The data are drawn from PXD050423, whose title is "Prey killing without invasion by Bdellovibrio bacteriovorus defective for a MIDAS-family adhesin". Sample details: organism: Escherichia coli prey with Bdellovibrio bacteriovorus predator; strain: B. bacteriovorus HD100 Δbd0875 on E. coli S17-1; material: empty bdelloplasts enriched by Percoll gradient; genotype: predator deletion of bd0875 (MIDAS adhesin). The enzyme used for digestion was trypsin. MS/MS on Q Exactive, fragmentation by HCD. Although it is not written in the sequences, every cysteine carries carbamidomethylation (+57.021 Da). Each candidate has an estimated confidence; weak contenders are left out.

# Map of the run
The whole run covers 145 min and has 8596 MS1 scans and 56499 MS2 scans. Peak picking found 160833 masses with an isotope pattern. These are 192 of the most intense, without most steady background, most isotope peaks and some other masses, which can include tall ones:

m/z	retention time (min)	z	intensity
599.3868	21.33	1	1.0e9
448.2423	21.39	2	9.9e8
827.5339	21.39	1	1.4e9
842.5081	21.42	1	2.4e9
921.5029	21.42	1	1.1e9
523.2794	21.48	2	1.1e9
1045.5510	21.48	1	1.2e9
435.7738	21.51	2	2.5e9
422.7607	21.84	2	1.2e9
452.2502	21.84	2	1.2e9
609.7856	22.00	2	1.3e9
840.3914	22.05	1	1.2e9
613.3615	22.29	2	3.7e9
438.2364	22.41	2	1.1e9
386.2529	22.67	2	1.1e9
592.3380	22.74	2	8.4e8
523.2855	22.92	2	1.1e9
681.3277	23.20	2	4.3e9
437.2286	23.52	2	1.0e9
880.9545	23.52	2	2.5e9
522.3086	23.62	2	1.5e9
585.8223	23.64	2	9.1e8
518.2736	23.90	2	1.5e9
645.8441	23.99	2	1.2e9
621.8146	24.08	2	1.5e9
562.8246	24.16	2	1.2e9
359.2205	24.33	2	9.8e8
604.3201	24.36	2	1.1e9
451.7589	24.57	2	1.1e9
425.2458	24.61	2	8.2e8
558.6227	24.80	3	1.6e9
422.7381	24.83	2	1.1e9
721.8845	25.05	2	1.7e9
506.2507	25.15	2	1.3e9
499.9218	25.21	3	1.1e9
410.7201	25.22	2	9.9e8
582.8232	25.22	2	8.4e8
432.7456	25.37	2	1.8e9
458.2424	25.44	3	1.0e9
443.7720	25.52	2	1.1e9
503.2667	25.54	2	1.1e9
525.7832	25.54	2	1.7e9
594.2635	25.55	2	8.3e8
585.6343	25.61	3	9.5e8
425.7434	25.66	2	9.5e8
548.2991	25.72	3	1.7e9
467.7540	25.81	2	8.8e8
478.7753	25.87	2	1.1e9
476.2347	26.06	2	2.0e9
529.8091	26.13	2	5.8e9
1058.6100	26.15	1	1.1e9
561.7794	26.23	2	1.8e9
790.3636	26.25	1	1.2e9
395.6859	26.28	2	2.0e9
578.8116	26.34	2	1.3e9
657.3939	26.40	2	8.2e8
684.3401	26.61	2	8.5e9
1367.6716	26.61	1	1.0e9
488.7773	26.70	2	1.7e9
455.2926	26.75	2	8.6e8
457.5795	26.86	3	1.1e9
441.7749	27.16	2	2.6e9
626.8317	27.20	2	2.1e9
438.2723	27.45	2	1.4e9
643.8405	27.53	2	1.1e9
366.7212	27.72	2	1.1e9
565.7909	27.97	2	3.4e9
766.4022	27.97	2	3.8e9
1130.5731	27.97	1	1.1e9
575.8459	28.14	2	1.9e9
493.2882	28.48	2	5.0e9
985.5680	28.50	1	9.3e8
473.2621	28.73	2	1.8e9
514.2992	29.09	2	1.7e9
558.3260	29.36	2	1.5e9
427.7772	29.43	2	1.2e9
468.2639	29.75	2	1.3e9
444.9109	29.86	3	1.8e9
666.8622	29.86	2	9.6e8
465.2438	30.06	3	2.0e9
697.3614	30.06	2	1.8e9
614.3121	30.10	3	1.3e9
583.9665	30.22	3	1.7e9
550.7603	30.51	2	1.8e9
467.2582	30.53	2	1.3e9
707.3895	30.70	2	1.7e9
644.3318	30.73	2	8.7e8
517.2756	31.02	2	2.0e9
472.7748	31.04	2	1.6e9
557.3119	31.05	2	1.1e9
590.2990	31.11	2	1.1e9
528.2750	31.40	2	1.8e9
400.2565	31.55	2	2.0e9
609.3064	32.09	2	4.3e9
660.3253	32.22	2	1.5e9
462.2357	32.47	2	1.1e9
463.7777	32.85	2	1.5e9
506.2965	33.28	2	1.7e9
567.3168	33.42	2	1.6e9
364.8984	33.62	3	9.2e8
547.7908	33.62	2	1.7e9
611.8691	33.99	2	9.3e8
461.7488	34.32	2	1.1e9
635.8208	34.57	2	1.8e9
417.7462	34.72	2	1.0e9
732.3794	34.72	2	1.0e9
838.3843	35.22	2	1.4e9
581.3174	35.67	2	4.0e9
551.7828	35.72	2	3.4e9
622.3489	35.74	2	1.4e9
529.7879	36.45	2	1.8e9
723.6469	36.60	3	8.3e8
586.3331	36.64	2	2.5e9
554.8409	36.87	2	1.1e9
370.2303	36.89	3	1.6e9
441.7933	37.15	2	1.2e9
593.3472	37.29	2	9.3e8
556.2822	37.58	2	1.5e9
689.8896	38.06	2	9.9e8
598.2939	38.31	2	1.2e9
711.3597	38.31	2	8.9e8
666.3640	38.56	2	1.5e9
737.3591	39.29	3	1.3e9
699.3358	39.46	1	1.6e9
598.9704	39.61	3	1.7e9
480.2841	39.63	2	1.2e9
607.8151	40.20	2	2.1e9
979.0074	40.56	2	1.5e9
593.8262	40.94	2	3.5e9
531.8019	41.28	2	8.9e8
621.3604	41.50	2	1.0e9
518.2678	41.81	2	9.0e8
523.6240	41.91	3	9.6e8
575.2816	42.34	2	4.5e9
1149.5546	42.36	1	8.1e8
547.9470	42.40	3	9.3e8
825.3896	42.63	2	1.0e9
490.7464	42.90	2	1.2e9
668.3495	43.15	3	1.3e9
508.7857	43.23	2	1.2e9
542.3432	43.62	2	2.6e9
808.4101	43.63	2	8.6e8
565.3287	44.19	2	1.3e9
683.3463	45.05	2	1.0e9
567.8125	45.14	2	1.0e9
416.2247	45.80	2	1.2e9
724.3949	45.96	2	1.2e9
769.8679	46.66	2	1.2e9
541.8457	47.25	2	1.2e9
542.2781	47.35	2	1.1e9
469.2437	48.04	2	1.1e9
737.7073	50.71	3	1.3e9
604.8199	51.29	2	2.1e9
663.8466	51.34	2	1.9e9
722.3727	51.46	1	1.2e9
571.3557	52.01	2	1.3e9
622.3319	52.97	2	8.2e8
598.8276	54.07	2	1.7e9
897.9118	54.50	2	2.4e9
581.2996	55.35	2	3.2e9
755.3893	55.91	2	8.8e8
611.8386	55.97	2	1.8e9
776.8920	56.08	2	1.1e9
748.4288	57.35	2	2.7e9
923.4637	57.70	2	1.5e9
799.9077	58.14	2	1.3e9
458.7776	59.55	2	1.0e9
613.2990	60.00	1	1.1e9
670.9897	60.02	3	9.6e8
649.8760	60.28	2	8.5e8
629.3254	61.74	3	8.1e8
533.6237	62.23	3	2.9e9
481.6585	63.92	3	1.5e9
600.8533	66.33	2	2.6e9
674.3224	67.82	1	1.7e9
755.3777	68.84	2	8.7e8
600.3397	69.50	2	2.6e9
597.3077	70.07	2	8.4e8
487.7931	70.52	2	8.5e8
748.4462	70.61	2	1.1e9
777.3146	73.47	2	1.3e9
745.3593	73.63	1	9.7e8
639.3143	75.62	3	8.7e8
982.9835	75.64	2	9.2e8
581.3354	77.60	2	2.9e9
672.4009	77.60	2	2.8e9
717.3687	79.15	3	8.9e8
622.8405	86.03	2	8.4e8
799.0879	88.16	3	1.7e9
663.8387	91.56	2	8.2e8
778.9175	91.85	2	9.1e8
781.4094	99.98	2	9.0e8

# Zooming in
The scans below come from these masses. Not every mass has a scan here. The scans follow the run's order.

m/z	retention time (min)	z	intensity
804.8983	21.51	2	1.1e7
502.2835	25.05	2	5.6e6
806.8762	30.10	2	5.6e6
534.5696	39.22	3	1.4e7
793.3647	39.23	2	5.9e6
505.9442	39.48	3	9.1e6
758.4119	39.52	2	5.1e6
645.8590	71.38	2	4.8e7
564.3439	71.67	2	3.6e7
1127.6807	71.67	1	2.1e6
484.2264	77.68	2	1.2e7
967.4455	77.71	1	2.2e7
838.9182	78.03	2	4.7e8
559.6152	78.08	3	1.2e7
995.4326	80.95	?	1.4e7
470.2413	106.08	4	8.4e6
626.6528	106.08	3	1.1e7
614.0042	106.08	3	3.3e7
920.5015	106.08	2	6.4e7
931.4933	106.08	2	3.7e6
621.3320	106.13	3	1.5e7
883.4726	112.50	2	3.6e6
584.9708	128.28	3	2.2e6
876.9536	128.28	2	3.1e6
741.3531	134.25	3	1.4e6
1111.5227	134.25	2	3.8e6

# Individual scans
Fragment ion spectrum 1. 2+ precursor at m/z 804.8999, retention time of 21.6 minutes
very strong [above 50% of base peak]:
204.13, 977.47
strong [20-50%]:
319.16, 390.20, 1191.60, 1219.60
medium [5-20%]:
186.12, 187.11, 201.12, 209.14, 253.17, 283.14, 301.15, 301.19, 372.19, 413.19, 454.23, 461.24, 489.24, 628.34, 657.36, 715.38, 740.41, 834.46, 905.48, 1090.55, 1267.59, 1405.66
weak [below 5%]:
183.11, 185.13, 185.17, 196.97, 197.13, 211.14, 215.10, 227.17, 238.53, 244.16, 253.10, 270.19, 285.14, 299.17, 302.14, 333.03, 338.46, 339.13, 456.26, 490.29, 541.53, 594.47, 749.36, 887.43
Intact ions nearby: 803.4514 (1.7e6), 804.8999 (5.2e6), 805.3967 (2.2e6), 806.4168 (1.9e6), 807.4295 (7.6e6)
Peptide: LRGETASFDIEAN(+0.98)GK
Confidence in the match: confident
Peak annotations:
y_2 204.13
y_3 319.16
y_4 390.20
b_2 270.19
b_4 456.26
b_6 628.34
b_7 715.38
b_9 977.47
b_9++ 489.24
b_10 1090.55
b_11 1219.60
b_13 1405.66
y_2-H2O 186.12
y_2-NH3 187.11
y_3-H2O 301.15
y_3-NH3 302.14
y_4-H2O 372.19
b_2-NH3 253.17
a_11 1191.60

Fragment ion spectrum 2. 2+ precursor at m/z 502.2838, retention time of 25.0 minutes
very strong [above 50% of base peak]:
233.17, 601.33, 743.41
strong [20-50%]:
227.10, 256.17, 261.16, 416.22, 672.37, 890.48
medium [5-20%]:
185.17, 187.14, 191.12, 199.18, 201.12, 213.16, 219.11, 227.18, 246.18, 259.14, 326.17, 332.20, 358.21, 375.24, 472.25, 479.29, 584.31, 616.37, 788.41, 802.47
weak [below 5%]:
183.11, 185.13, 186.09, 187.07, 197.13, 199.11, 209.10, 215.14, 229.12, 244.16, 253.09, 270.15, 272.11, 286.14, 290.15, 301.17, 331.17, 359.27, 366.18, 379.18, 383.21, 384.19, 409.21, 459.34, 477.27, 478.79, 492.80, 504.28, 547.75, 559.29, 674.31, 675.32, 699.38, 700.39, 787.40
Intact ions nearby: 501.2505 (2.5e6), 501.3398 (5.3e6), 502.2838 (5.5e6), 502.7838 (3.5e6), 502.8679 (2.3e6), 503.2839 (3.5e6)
Peptide: IFAAPEVTR
Confidence in the match: confident
Peak annotations:
y_3 375.24
y_4 504.28
y_5 601.33
y_5++ 301.17
y_6 672.37
y_7 743.41
y_8 890.48
b_2 261.16
b_3 332.20
y_2-NH3 259.14
y_3-NH3 358.21
y_5-NH3 584.31
a_2 233.17
int(VT-H2O) 183.11
int(FA-CO) 191.12
int(PE-CO) 199.11
int(VT) 201.12
int(FA) 219.11
int(PE) 227.10
int(EV) 229.12
int(FAA) 290.15
int(PEV) 326.17

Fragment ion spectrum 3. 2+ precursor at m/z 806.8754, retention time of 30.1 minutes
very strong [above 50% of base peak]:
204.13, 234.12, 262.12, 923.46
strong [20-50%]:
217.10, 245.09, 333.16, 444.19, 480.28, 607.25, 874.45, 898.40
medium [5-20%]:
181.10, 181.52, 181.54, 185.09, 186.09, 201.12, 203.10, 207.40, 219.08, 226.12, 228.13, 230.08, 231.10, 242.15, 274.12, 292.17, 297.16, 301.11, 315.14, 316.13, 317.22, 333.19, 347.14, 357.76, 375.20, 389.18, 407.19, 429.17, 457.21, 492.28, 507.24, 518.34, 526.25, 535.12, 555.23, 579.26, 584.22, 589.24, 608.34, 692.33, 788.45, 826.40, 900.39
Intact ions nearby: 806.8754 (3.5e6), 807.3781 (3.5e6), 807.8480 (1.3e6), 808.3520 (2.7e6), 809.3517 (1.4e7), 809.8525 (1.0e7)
Peptide: NFAGGDQPSMQYIGK
Confidence in the match: confident
Peak annotations:
y_2 204.13
y_3 317.22
y_4 480.28
y_5 608.34
y_8 923.46
b_2 262.12
b_3 333.16
b_2-NH3 245.09
b_3-H2O 315.14
b_3-NH3 316.13
a_2 234.12
int(PS) 185.09
int(AGG) 186.09
int(SM) 219.08
int(QP) 226.12
int(GGD) 230.08
int(GDQ) 301.11
int(SMQ) 347.14
int(QPSM) 444.19
int(PSMQY) 607.25

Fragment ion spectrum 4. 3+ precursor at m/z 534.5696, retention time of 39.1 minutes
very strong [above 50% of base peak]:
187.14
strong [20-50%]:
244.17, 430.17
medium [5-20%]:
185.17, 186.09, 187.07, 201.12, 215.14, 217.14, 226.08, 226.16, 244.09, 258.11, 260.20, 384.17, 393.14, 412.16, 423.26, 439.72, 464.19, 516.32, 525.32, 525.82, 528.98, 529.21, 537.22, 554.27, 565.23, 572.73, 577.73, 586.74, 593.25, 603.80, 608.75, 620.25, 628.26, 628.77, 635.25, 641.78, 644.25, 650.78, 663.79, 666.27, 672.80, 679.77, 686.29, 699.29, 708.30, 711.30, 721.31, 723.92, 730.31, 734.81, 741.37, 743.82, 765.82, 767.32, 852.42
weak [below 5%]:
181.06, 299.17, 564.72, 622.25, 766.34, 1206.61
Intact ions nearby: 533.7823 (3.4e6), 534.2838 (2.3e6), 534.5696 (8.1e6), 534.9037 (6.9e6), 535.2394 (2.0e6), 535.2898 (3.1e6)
Peptide: AADAAFAEWGQTTPK and a calcium ion in place of two protons (+37.947 Da), position not fixed by the fragments
Confidence in the match: possible
Peak annotations:
y_2 244.17
y_12++ 672.80
y_13++ 730.31
y_14++ 765.82
b_3 258.11
y_2-H2O 226.16
y_10-NH3++ 593.25
y_11-H2O++ 628.26
y_11-NH3++ 628.77
y_12-H2O++ 663.79
y_13-H2O++ 721.31

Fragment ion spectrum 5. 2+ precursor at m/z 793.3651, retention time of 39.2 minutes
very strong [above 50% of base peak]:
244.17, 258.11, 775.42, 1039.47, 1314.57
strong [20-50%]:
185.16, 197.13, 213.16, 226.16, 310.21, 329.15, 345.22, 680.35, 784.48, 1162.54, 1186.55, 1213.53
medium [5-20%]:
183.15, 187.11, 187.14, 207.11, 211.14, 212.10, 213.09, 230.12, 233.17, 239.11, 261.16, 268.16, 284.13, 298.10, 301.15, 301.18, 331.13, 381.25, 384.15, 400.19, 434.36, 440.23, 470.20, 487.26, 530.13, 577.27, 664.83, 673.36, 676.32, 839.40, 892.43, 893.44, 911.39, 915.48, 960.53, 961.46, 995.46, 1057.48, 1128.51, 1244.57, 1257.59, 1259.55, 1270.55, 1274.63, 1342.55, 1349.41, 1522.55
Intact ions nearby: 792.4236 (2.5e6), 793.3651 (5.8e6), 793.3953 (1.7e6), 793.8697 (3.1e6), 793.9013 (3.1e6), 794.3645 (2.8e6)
Peptide: AADAAFAEWGQTTPK + a sodium ion in place of a proton (+21.982 Da) (site open)
Confidence in the match: possible
Peak annotations:
y_2 244.17
y_9 1039.47
y_10 1186.55
y_11 1257.59
b_3 258.11
b_4 329.15
b_5 400.19
y_2-H2O 226.16
a_3 230.12
a_4 301.15

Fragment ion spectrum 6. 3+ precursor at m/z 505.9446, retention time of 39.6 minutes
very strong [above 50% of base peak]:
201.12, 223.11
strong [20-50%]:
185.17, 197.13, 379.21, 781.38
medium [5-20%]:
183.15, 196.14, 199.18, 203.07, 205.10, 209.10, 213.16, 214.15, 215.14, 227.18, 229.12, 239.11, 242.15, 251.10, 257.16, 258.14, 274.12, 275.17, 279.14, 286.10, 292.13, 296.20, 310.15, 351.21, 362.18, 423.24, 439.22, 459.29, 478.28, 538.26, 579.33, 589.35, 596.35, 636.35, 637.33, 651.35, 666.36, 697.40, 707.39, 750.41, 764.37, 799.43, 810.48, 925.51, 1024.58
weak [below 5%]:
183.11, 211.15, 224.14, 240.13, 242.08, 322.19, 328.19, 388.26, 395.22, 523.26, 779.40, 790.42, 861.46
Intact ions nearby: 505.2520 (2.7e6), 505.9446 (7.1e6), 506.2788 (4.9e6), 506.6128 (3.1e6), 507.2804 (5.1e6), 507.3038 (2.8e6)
Peptide: SYQIVDITHAIQK
Confidence in the match: confident
Peak annotations:
y_2 275.17
y_3 388.26
y_4 459.29
y_5 596.35
y_6 697.40
y_7 810.48
y_8 925.51
y_9 1024.58
b_2 251.10
y_2-H2O 257.16
y_2-NH3 258.14
y_5-NH3 579.33
a_2 223.11
int(THA) 310.15
int(HAI) 322.19
int(IVD) 328.19
int(ITHA) 423.24

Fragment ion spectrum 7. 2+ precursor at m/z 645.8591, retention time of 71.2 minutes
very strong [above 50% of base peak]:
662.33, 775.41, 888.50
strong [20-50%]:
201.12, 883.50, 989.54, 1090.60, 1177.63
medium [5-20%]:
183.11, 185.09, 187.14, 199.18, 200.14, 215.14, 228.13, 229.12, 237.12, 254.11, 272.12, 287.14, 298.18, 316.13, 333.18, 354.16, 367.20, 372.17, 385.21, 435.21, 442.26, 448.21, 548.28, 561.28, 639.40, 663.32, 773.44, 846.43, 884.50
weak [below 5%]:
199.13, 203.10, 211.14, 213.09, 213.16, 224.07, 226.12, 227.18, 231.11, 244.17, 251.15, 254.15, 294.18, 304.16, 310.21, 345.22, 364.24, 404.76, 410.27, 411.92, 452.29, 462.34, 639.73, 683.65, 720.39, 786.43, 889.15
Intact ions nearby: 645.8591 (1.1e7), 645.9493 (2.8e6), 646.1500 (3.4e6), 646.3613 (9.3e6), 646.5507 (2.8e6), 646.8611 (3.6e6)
Peptide: ISTTLLNLMER
Confidence in the match: likely
Close rivals: ISTTLINLMER (unlikely)
The I/L forms fit the peaks equally well.
Peak annotations (first sequence):
y_2 304.16
y_3 435.21
y_4 548.28
y_5 662.33
y_6 775.41
y_7 888.50
y_8 989.54
y_9 1090.60
y_10 1177.63
b_2 201.12
y_2-NH3 287.14
b_2-H2O 183.11
b_4-H2O 385.21
int(TT-H2O) 185.09
int(TL-CO) 187.14
int(LL-CO) 199.18
int(LN-CO) 200.14
int(TT) 203.10
int(TL) 215.14
int(LL) 227.18
int(LN) 228.13

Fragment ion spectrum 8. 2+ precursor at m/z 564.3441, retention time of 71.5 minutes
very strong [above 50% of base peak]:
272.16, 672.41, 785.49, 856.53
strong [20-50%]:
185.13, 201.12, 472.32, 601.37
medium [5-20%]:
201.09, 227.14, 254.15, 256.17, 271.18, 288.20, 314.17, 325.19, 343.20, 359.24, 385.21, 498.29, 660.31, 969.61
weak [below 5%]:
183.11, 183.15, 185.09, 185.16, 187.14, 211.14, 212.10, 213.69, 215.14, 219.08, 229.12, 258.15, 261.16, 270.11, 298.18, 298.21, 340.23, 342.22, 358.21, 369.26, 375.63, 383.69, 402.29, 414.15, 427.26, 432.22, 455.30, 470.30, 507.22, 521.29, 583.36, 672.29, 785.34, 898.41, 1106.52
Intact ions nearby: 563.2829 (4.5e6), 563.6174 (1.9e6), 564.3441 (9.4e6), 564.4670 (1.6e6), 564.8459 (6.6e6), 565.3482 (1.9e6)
Peptide: SALALAELAIR
Confidence in the match: confident
Peak annotations:
y_2 288.20
y_3 359.24
y_4 472.32
y_5 601.37
y_6 672.41
y_7 785.49
y_8 856.53
y_9 969.61
b_3 272.16
b_4 343.20
y_2-NH3 271.18
y_3-NH3 342.22
y_4-NH3 455.30
b_3-H2O 254.15
b_4-H2O 325.19
int(AL) 185.13
int(AE) 201.09
int(ALA) 256.17
int(LAL) 298.21
int(LAE) 314.17
int(ALAE) 385.21
int(LAEL) 427.26

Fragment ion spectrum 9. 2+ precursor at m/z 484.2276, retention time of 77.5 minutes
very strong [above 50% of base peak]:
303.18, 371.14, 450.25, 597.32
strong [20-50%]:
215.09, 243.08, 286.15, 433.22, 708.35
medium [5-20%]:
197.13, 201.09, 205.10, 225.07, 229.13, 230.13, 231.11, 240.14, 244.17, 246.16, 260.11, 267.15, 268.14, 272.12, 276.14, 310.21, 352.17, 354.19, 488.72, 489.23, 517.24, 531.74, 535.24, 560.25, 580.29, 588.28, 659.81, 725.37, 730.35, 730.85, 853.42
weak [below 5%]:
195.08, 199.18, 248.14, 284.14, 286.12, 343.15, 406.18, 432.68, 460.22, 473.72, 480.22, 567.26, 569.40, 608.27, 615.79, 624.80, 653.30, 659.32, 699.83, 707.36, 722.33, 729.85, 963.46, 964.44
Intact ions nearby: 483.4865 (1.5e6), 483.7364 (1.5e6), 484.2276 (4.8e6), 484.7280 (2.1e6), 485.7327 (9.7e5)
Peptide: (-17.03)-QMQFFGAR
Confidence in the match: confident
Peak annotations:
y_2 246.16
y_3 303.18
y_4 450.25
y_5 597.32
y_6 725.37
b_2 243.08
b_3 371.14
y_2-NH3 229.13
y_3-NH3 286.15
y_4-NH3 433.22
y_5-NH3 580.29
y_6-NH3 708.35
b_2-H2O 225.07
a_2 215.09
int(FG) 205.10
int(QF-CO) 248.14
int(MQ) 260.11
int(QF) 276.14
int(FFG) 352.17

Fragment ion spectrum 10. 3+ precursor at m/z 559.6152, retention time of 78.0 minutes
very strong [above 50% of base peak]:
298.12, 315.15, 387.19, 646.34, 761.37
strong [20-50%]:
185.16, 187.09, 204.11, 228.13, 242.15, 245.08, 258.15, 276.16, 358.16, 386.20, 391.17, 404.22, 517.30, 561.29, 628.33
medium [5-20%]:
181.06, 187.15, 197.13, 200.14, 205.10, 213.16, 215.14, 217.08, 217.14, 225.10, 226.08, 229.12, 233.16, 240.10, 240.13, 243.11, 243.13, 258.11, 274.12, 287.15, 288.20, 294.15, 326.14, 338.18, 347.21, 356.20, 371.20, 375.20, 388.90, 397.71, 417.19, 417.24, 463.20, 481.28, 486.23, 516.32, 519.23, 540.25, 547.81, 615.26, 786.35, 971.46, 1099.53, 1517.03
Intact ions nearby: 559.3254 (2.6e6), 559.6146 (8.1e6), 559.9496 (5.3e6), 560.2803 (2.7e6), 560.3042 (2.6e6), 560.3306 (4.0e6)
Peptide: AVGFWQNLDELQEK
Confidence in the match: confident
Peak annotations:
y_2 276.16
y_3 404.22
y_4 517.30
y_5 646.34
y_6 761.37
b_3 228.13
b_4 375.20
y_2-H2O 258.15
y_3-H2O 386.20
y_3-NH3 387.19
y_5-H2O 628.33
y_8-NH3 971.46
y_9-NH3 1099.53
b_7-NH3 786.35
a_3 200.14
a_4 347.21
int(GF) 205.10
int(EL-CO) 215.14
int(DE-CO) 217.08
int(LD) 229.12
int(QE-H2O) 240.10
int(LQ) 242.15
int(QN) 243.11
int(EL) 243.13
int(DE) 245.08
int(QE) 258.11
int(WQ-CO) 287.15
int(WQ) 315.15
int(LDE) 358.16
int(ELQ) 371.20

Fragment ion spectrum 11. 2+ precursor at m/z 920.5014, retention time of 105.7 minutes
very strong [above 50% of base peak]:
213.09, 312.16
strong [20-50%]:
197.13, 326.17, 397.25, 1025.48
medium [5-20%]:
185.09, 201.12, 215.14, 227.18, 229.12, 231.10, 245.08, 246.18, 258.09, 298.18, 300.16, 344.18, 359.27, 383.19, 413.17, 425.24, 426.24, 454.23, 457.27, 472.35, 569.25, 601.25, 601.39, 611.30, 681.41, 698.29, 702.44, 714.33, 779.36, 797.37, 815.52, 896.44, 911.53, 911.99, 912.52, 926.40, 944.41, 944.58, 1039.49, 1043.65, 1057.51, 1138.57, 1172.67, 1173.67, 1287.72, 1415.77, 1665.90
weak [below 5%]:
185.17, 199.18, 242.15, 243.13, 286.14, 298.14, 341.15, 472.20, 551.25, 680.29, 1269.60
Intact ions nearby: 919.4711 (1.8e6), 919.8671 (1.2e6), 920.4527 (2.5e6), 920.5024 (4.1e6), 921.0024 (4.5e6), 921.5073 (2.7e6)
Peptide: VPDIGADEVEITEILVK
Confidence in the match: confident
Peak annotations:
y_2 246.18
y_3 359.27
y_4 472.35
y_5 601.39
y_6 702.44
y_7 815.52
y_8 944.58
y_9 1043.65
y_10 1172.67
y_11 1287.72
y_13 1415.77
b_2 197.13
b_3 312.16
b_4 425.24
b_8 797.37
b_9 896.44
b_10 1025.48
b_11 1138.57
b_8-H2O 779.36
a_4 397.25
precursor-NH3++ 911.99
int(IGA) 242.15
int(DIG) 286.14
int(PDI) 326.17
int(EIT) 344.18
int(PDIG) 383.19
int(PDIGA) 454.23
int(ITEI) 457.27
y_10 isotope 1173.67

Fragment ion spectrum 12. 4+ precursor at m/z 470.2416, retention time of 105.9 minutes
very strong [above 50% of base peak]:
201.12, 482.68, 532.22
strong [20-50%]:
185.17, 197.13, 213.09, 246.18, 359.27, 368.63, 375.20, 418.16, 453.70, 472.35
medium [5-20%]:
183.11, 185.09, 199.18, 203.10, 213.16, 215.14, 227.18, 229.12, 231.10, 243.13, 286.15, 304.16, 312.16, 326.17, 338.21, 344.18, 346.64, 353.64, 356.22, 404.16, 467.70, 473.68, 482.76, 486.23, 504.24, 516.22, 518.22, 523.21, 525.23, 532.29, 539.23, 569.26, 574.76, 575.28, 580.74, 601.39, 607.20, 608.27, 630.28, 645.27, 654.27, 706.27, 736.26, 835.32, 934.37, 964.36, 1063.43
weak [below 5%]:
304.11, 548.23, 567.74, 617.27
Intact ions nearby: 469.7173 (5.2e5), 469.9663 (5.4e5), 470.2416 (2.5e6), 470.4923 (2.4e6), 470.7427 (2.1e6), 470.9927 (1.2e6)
Compared with scan 11, the neutral mass is about 37.95 Da heavier. Recurring here: scan 11's b_2, b_3, y_2, y_3, y_4 and y_5. Shifted by that mass: scan 11's b_8 to 835.32, b_10 to 1063.43.
Peptide: VPDIGADEVEITEILVK with a calcium ion in place of two protons (+37.947 Da) (unlocalised)
Confidence in the match: probable
Peak annotations:
y_2 246.18
y_3 359.27
y_4 472.35
y_5 601.39
b_2 197.13
b_3 312.16
b_7 706.27
b_8 835.32
b_10 1063.43
int(PDI) 326.17
int(EIL-H2O) 338.21
int(EIT) 344.18
int(EIL) 356.22
int(PDIGAD(+37.95)) 607.20

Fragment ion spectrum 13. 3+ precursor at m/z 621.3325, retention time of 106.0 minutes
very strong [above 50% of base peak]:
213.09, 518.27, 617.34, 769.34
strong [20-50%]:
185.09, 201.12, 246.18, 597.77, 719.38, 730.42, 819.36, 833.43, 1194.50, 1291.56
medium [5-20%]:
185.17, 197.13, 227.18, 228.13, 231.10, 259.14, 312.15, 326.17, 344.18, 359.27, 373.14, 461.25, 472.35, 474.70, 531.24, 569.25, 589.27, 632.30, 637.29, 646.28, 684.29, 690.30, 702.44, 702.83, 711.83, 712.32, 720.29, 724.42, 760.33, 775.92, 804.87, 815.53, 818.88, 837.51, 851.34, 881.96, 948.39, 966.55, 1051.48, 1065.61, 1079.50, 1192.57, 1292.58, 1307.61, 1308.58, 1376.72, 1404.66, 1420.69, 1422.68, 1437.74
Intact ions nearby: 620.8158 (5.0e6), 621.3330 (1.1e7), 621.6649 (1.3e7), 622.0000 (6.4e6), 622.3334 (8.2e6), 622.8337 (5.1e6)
Against scan 11, this peptide measures about 21.99 Da heavier. Shared peaks include that scan's b_2, b_3, y_2, y_3, y_4, y_6 and y_7. Shifted by that mass: scan 11's y_8 to 966.55, y_9 to 1065.61, y_13 to 1437.74.
Peptide: VPDIGADEVEITEILVK plus a sodium ion in place of a proton (+21.982 Da), site not determined
Confidence in the match: probable
Peak annotations:
y_2 246.18
y_3 359.27
y_4 472.35
y_6 702.44
y_7 815.53
y_8 966.55
y_9 1065.61
y_13 1437.74
y_13++ 719.38
y_14++ 775.92
y_15++ 833.43
y_16++ 881.96
b_2 197.13
b_3 312.15

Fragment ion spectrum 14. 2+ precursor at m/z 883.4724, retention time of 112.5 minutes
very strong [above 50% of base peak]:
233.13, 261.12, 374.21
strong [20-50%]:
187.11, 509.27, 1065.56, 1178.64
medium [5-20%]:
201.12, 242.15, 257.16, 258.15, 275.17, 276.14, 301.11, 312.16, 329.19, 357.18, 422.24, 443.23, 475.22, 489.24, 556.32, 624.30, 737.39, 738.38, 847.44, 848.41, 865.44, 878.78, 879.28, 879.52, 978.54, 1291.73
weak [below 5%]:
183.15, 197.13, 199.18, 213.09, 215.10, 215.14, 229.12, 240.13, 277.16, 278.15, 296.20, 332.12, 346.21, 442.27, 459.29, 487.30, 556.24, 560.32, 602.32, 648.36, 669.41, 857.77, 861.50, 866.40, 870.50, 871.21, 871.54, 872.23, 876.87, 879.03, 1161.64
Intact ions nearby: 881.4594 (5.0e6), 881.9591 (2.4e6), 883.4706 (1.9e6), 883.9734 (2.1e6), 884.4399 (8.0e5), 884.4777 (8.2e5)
Peptide: DVPYLLSIQLDSFQK
Confidence in the match: confident
Peak annotations:
y_2 275.17
y_3 422.24
y_4 509.27
y_5 624.30
y_6 737.39
y_7 865.44
y_8 978.54
y_9 1065.56
y_10 1178.64
y_11 1291.73
b_2 215.10
b_3 312.16
b_4 475.22
y_2-H2O 257.16
y_2-NH3 258.15
y_7-H2O 847.44
y_7-NH3 848.41
a_2 187.11
int(SIQ) 329.19
int(QLD) 357.18
int(PYL) 374.21
int(LSIQ) 442.27
int(PYLL) 487.30

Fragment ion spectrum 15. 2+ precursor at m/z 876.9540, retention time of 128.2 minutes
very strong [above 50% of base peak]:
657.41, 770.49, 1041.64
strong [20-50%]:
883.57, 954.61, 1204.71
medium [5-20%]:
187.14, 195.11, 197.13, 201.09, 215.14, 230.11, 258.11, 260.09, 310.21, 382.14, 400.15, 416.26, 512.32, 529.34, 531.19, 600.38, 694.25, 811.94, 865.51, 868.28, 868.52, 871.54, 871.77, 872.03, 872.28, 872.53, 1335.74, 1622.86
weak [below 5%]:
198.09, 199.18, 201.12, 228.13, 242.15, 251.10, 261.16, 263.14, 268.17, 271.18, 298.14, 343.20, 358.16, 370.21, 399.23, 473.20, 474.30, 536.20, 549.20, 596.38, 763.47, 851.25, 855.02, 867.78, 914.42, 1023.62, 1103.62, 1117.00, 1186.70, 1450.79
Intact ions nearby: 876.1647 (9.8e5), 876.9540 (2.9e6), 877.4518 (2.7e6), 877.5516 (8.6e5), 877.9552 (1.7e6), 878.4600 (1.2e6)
Peptide: GTGSDMYSAIIGAIGALR
Confidence in the match: confident
Peak annotations:
y_4 416.26
y_5 529.34
y_6 600.38
y_7 657.41
y_8 770.49
y_9 883.57
y_10 954.61
y_11 1041.64
y_12 1204.71
y_13 1335.74
y_14 1450.79
b_6 549.20
y_2-NH3 271.18
y_4-NH3 399.23
y_5-NH3 512.32
y_11-H2O 1023.62
y_12-H2O 1186.70
b_3-H2O 198.09
b_5-H2O 400.15
b_6-H2O 531.19
b_7-H2O 694.25
int(IGA) 242.15
int(YS) 251.10
int(GSD) 260.09

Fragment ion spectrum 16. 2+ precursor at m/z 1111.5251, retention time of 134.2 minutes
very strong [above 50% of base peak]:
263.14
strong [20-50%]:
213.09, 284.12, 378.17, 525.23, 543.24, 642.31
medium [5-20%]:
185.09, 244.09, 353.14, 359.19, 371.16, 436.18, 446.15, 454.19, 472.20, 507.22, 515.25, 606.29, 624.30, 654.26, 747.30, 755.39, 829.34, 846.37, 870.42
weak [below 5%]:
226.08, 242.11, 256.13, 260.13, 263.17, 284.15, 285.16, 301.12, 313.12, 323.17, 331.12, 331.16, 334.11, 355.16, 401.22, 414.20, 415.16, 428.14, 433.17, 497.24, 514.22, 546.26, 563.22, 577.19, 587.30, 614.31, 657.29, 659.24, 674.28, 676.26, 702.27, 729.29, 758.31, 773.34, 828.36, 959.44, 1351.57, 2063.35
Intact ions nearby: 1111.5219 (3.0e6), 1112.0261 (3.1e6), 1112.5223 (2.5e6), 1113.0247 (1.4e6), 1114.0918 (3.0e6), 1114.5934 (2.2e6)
Peptide: GINESDMVLMPDASTAVIDPF
Confidence in the match: probable
Peak annotations:
y_2 263.14
y_3 378.17
b_3 285.16
b_4 414.20
b_7 747.30
b_8 846.37
b_7-H2O 729.29
b_8-H2O 828.36
b_8-NH3 829.34
int(AST-H2O) 242.11
int(AST) 260.13
int(PDA) 284.12
int(NES-H2O) 313.12
int(NES) 331.12
int(ASTA) 331.16
int(SDM) 334.11
int(STAV) 359.19
int(PDAS) 371.16
int(MPDA) 415.16
int(SDMV) 433.17
int(NESD) 446.15
int(PDAST) 472.20
int(PDASTA) 543.24

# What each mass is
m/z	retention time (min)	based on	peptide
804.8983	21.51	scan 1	LRGETASFDIEAN(+0.98)GK
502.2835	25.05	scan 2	IFAAPEVTR
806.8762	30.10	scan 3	NFAGGDQPSMQYIGK
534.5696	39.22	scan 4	AADAAFAEWGQTTPK, carrying a calcium ion in place of two protons (+37.947 Da) at an undetermined site (only a guess)
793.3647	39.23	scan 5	AADAAFAEWGQTTPK and a sodium ion in place of a proton (+21.982 Da), position not fixed by the fragments (only a guess)
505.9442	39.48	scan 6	SYQIVDITHAIQK
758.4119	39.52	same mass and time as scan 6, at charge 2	SYQIVDITHAIQK
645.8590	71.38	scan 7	ISTTLLNLMER (I or L uncertain)
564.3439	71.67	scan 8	SALALAELAIR
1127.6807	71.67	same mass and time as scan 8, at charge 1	SALALAELAIR
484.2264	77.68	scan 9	(-17.03)-QMQFFGAR
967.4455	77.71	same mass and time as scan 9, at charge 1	(-17.03)-QMQFFGAR
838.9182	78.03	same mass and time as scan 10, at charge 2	AVGFWQNLDELQEK
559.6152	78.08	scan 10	AVGFWQNLDELQEK
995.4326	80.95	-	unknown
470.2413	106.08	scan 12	VPDIGADEVEITEILVK plus a calcium ion in place of two protons (+37.947 Da), site not determined
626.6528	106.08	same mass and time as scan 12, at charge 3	VPDIGADEVEITEILVK, carrying a calcium ion in place of two protons (+37.947 Da) at an undetermined site
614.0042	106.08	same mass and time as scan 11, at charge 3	VPDIGADEVEITEILVK
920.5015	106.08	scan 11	VPDIGADEVEITEILVK
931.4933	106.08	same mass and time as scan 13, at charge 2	VPDIGADEVEITEILVK with a sodium ion in place of a proton (+21.982 Da) (unlocalised)
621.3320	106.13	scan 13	VPDIGADEVEITEILVK, carrying a sodium ion in place of a proton (+21.982 Da) at an undetermined site
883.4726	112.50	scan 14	DVPYLLSIQLDSFQK
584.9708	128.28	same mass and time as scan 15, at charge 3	GTGSDMYSAIIGAIGALR
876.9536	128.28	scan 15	GTGSDMYSAIIGAIGALR
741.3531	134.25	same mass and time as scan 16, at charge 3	GINESDMVLMPDASTAVIDPF
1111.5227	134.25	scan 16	GINESDMVLMPDASTAVIDPF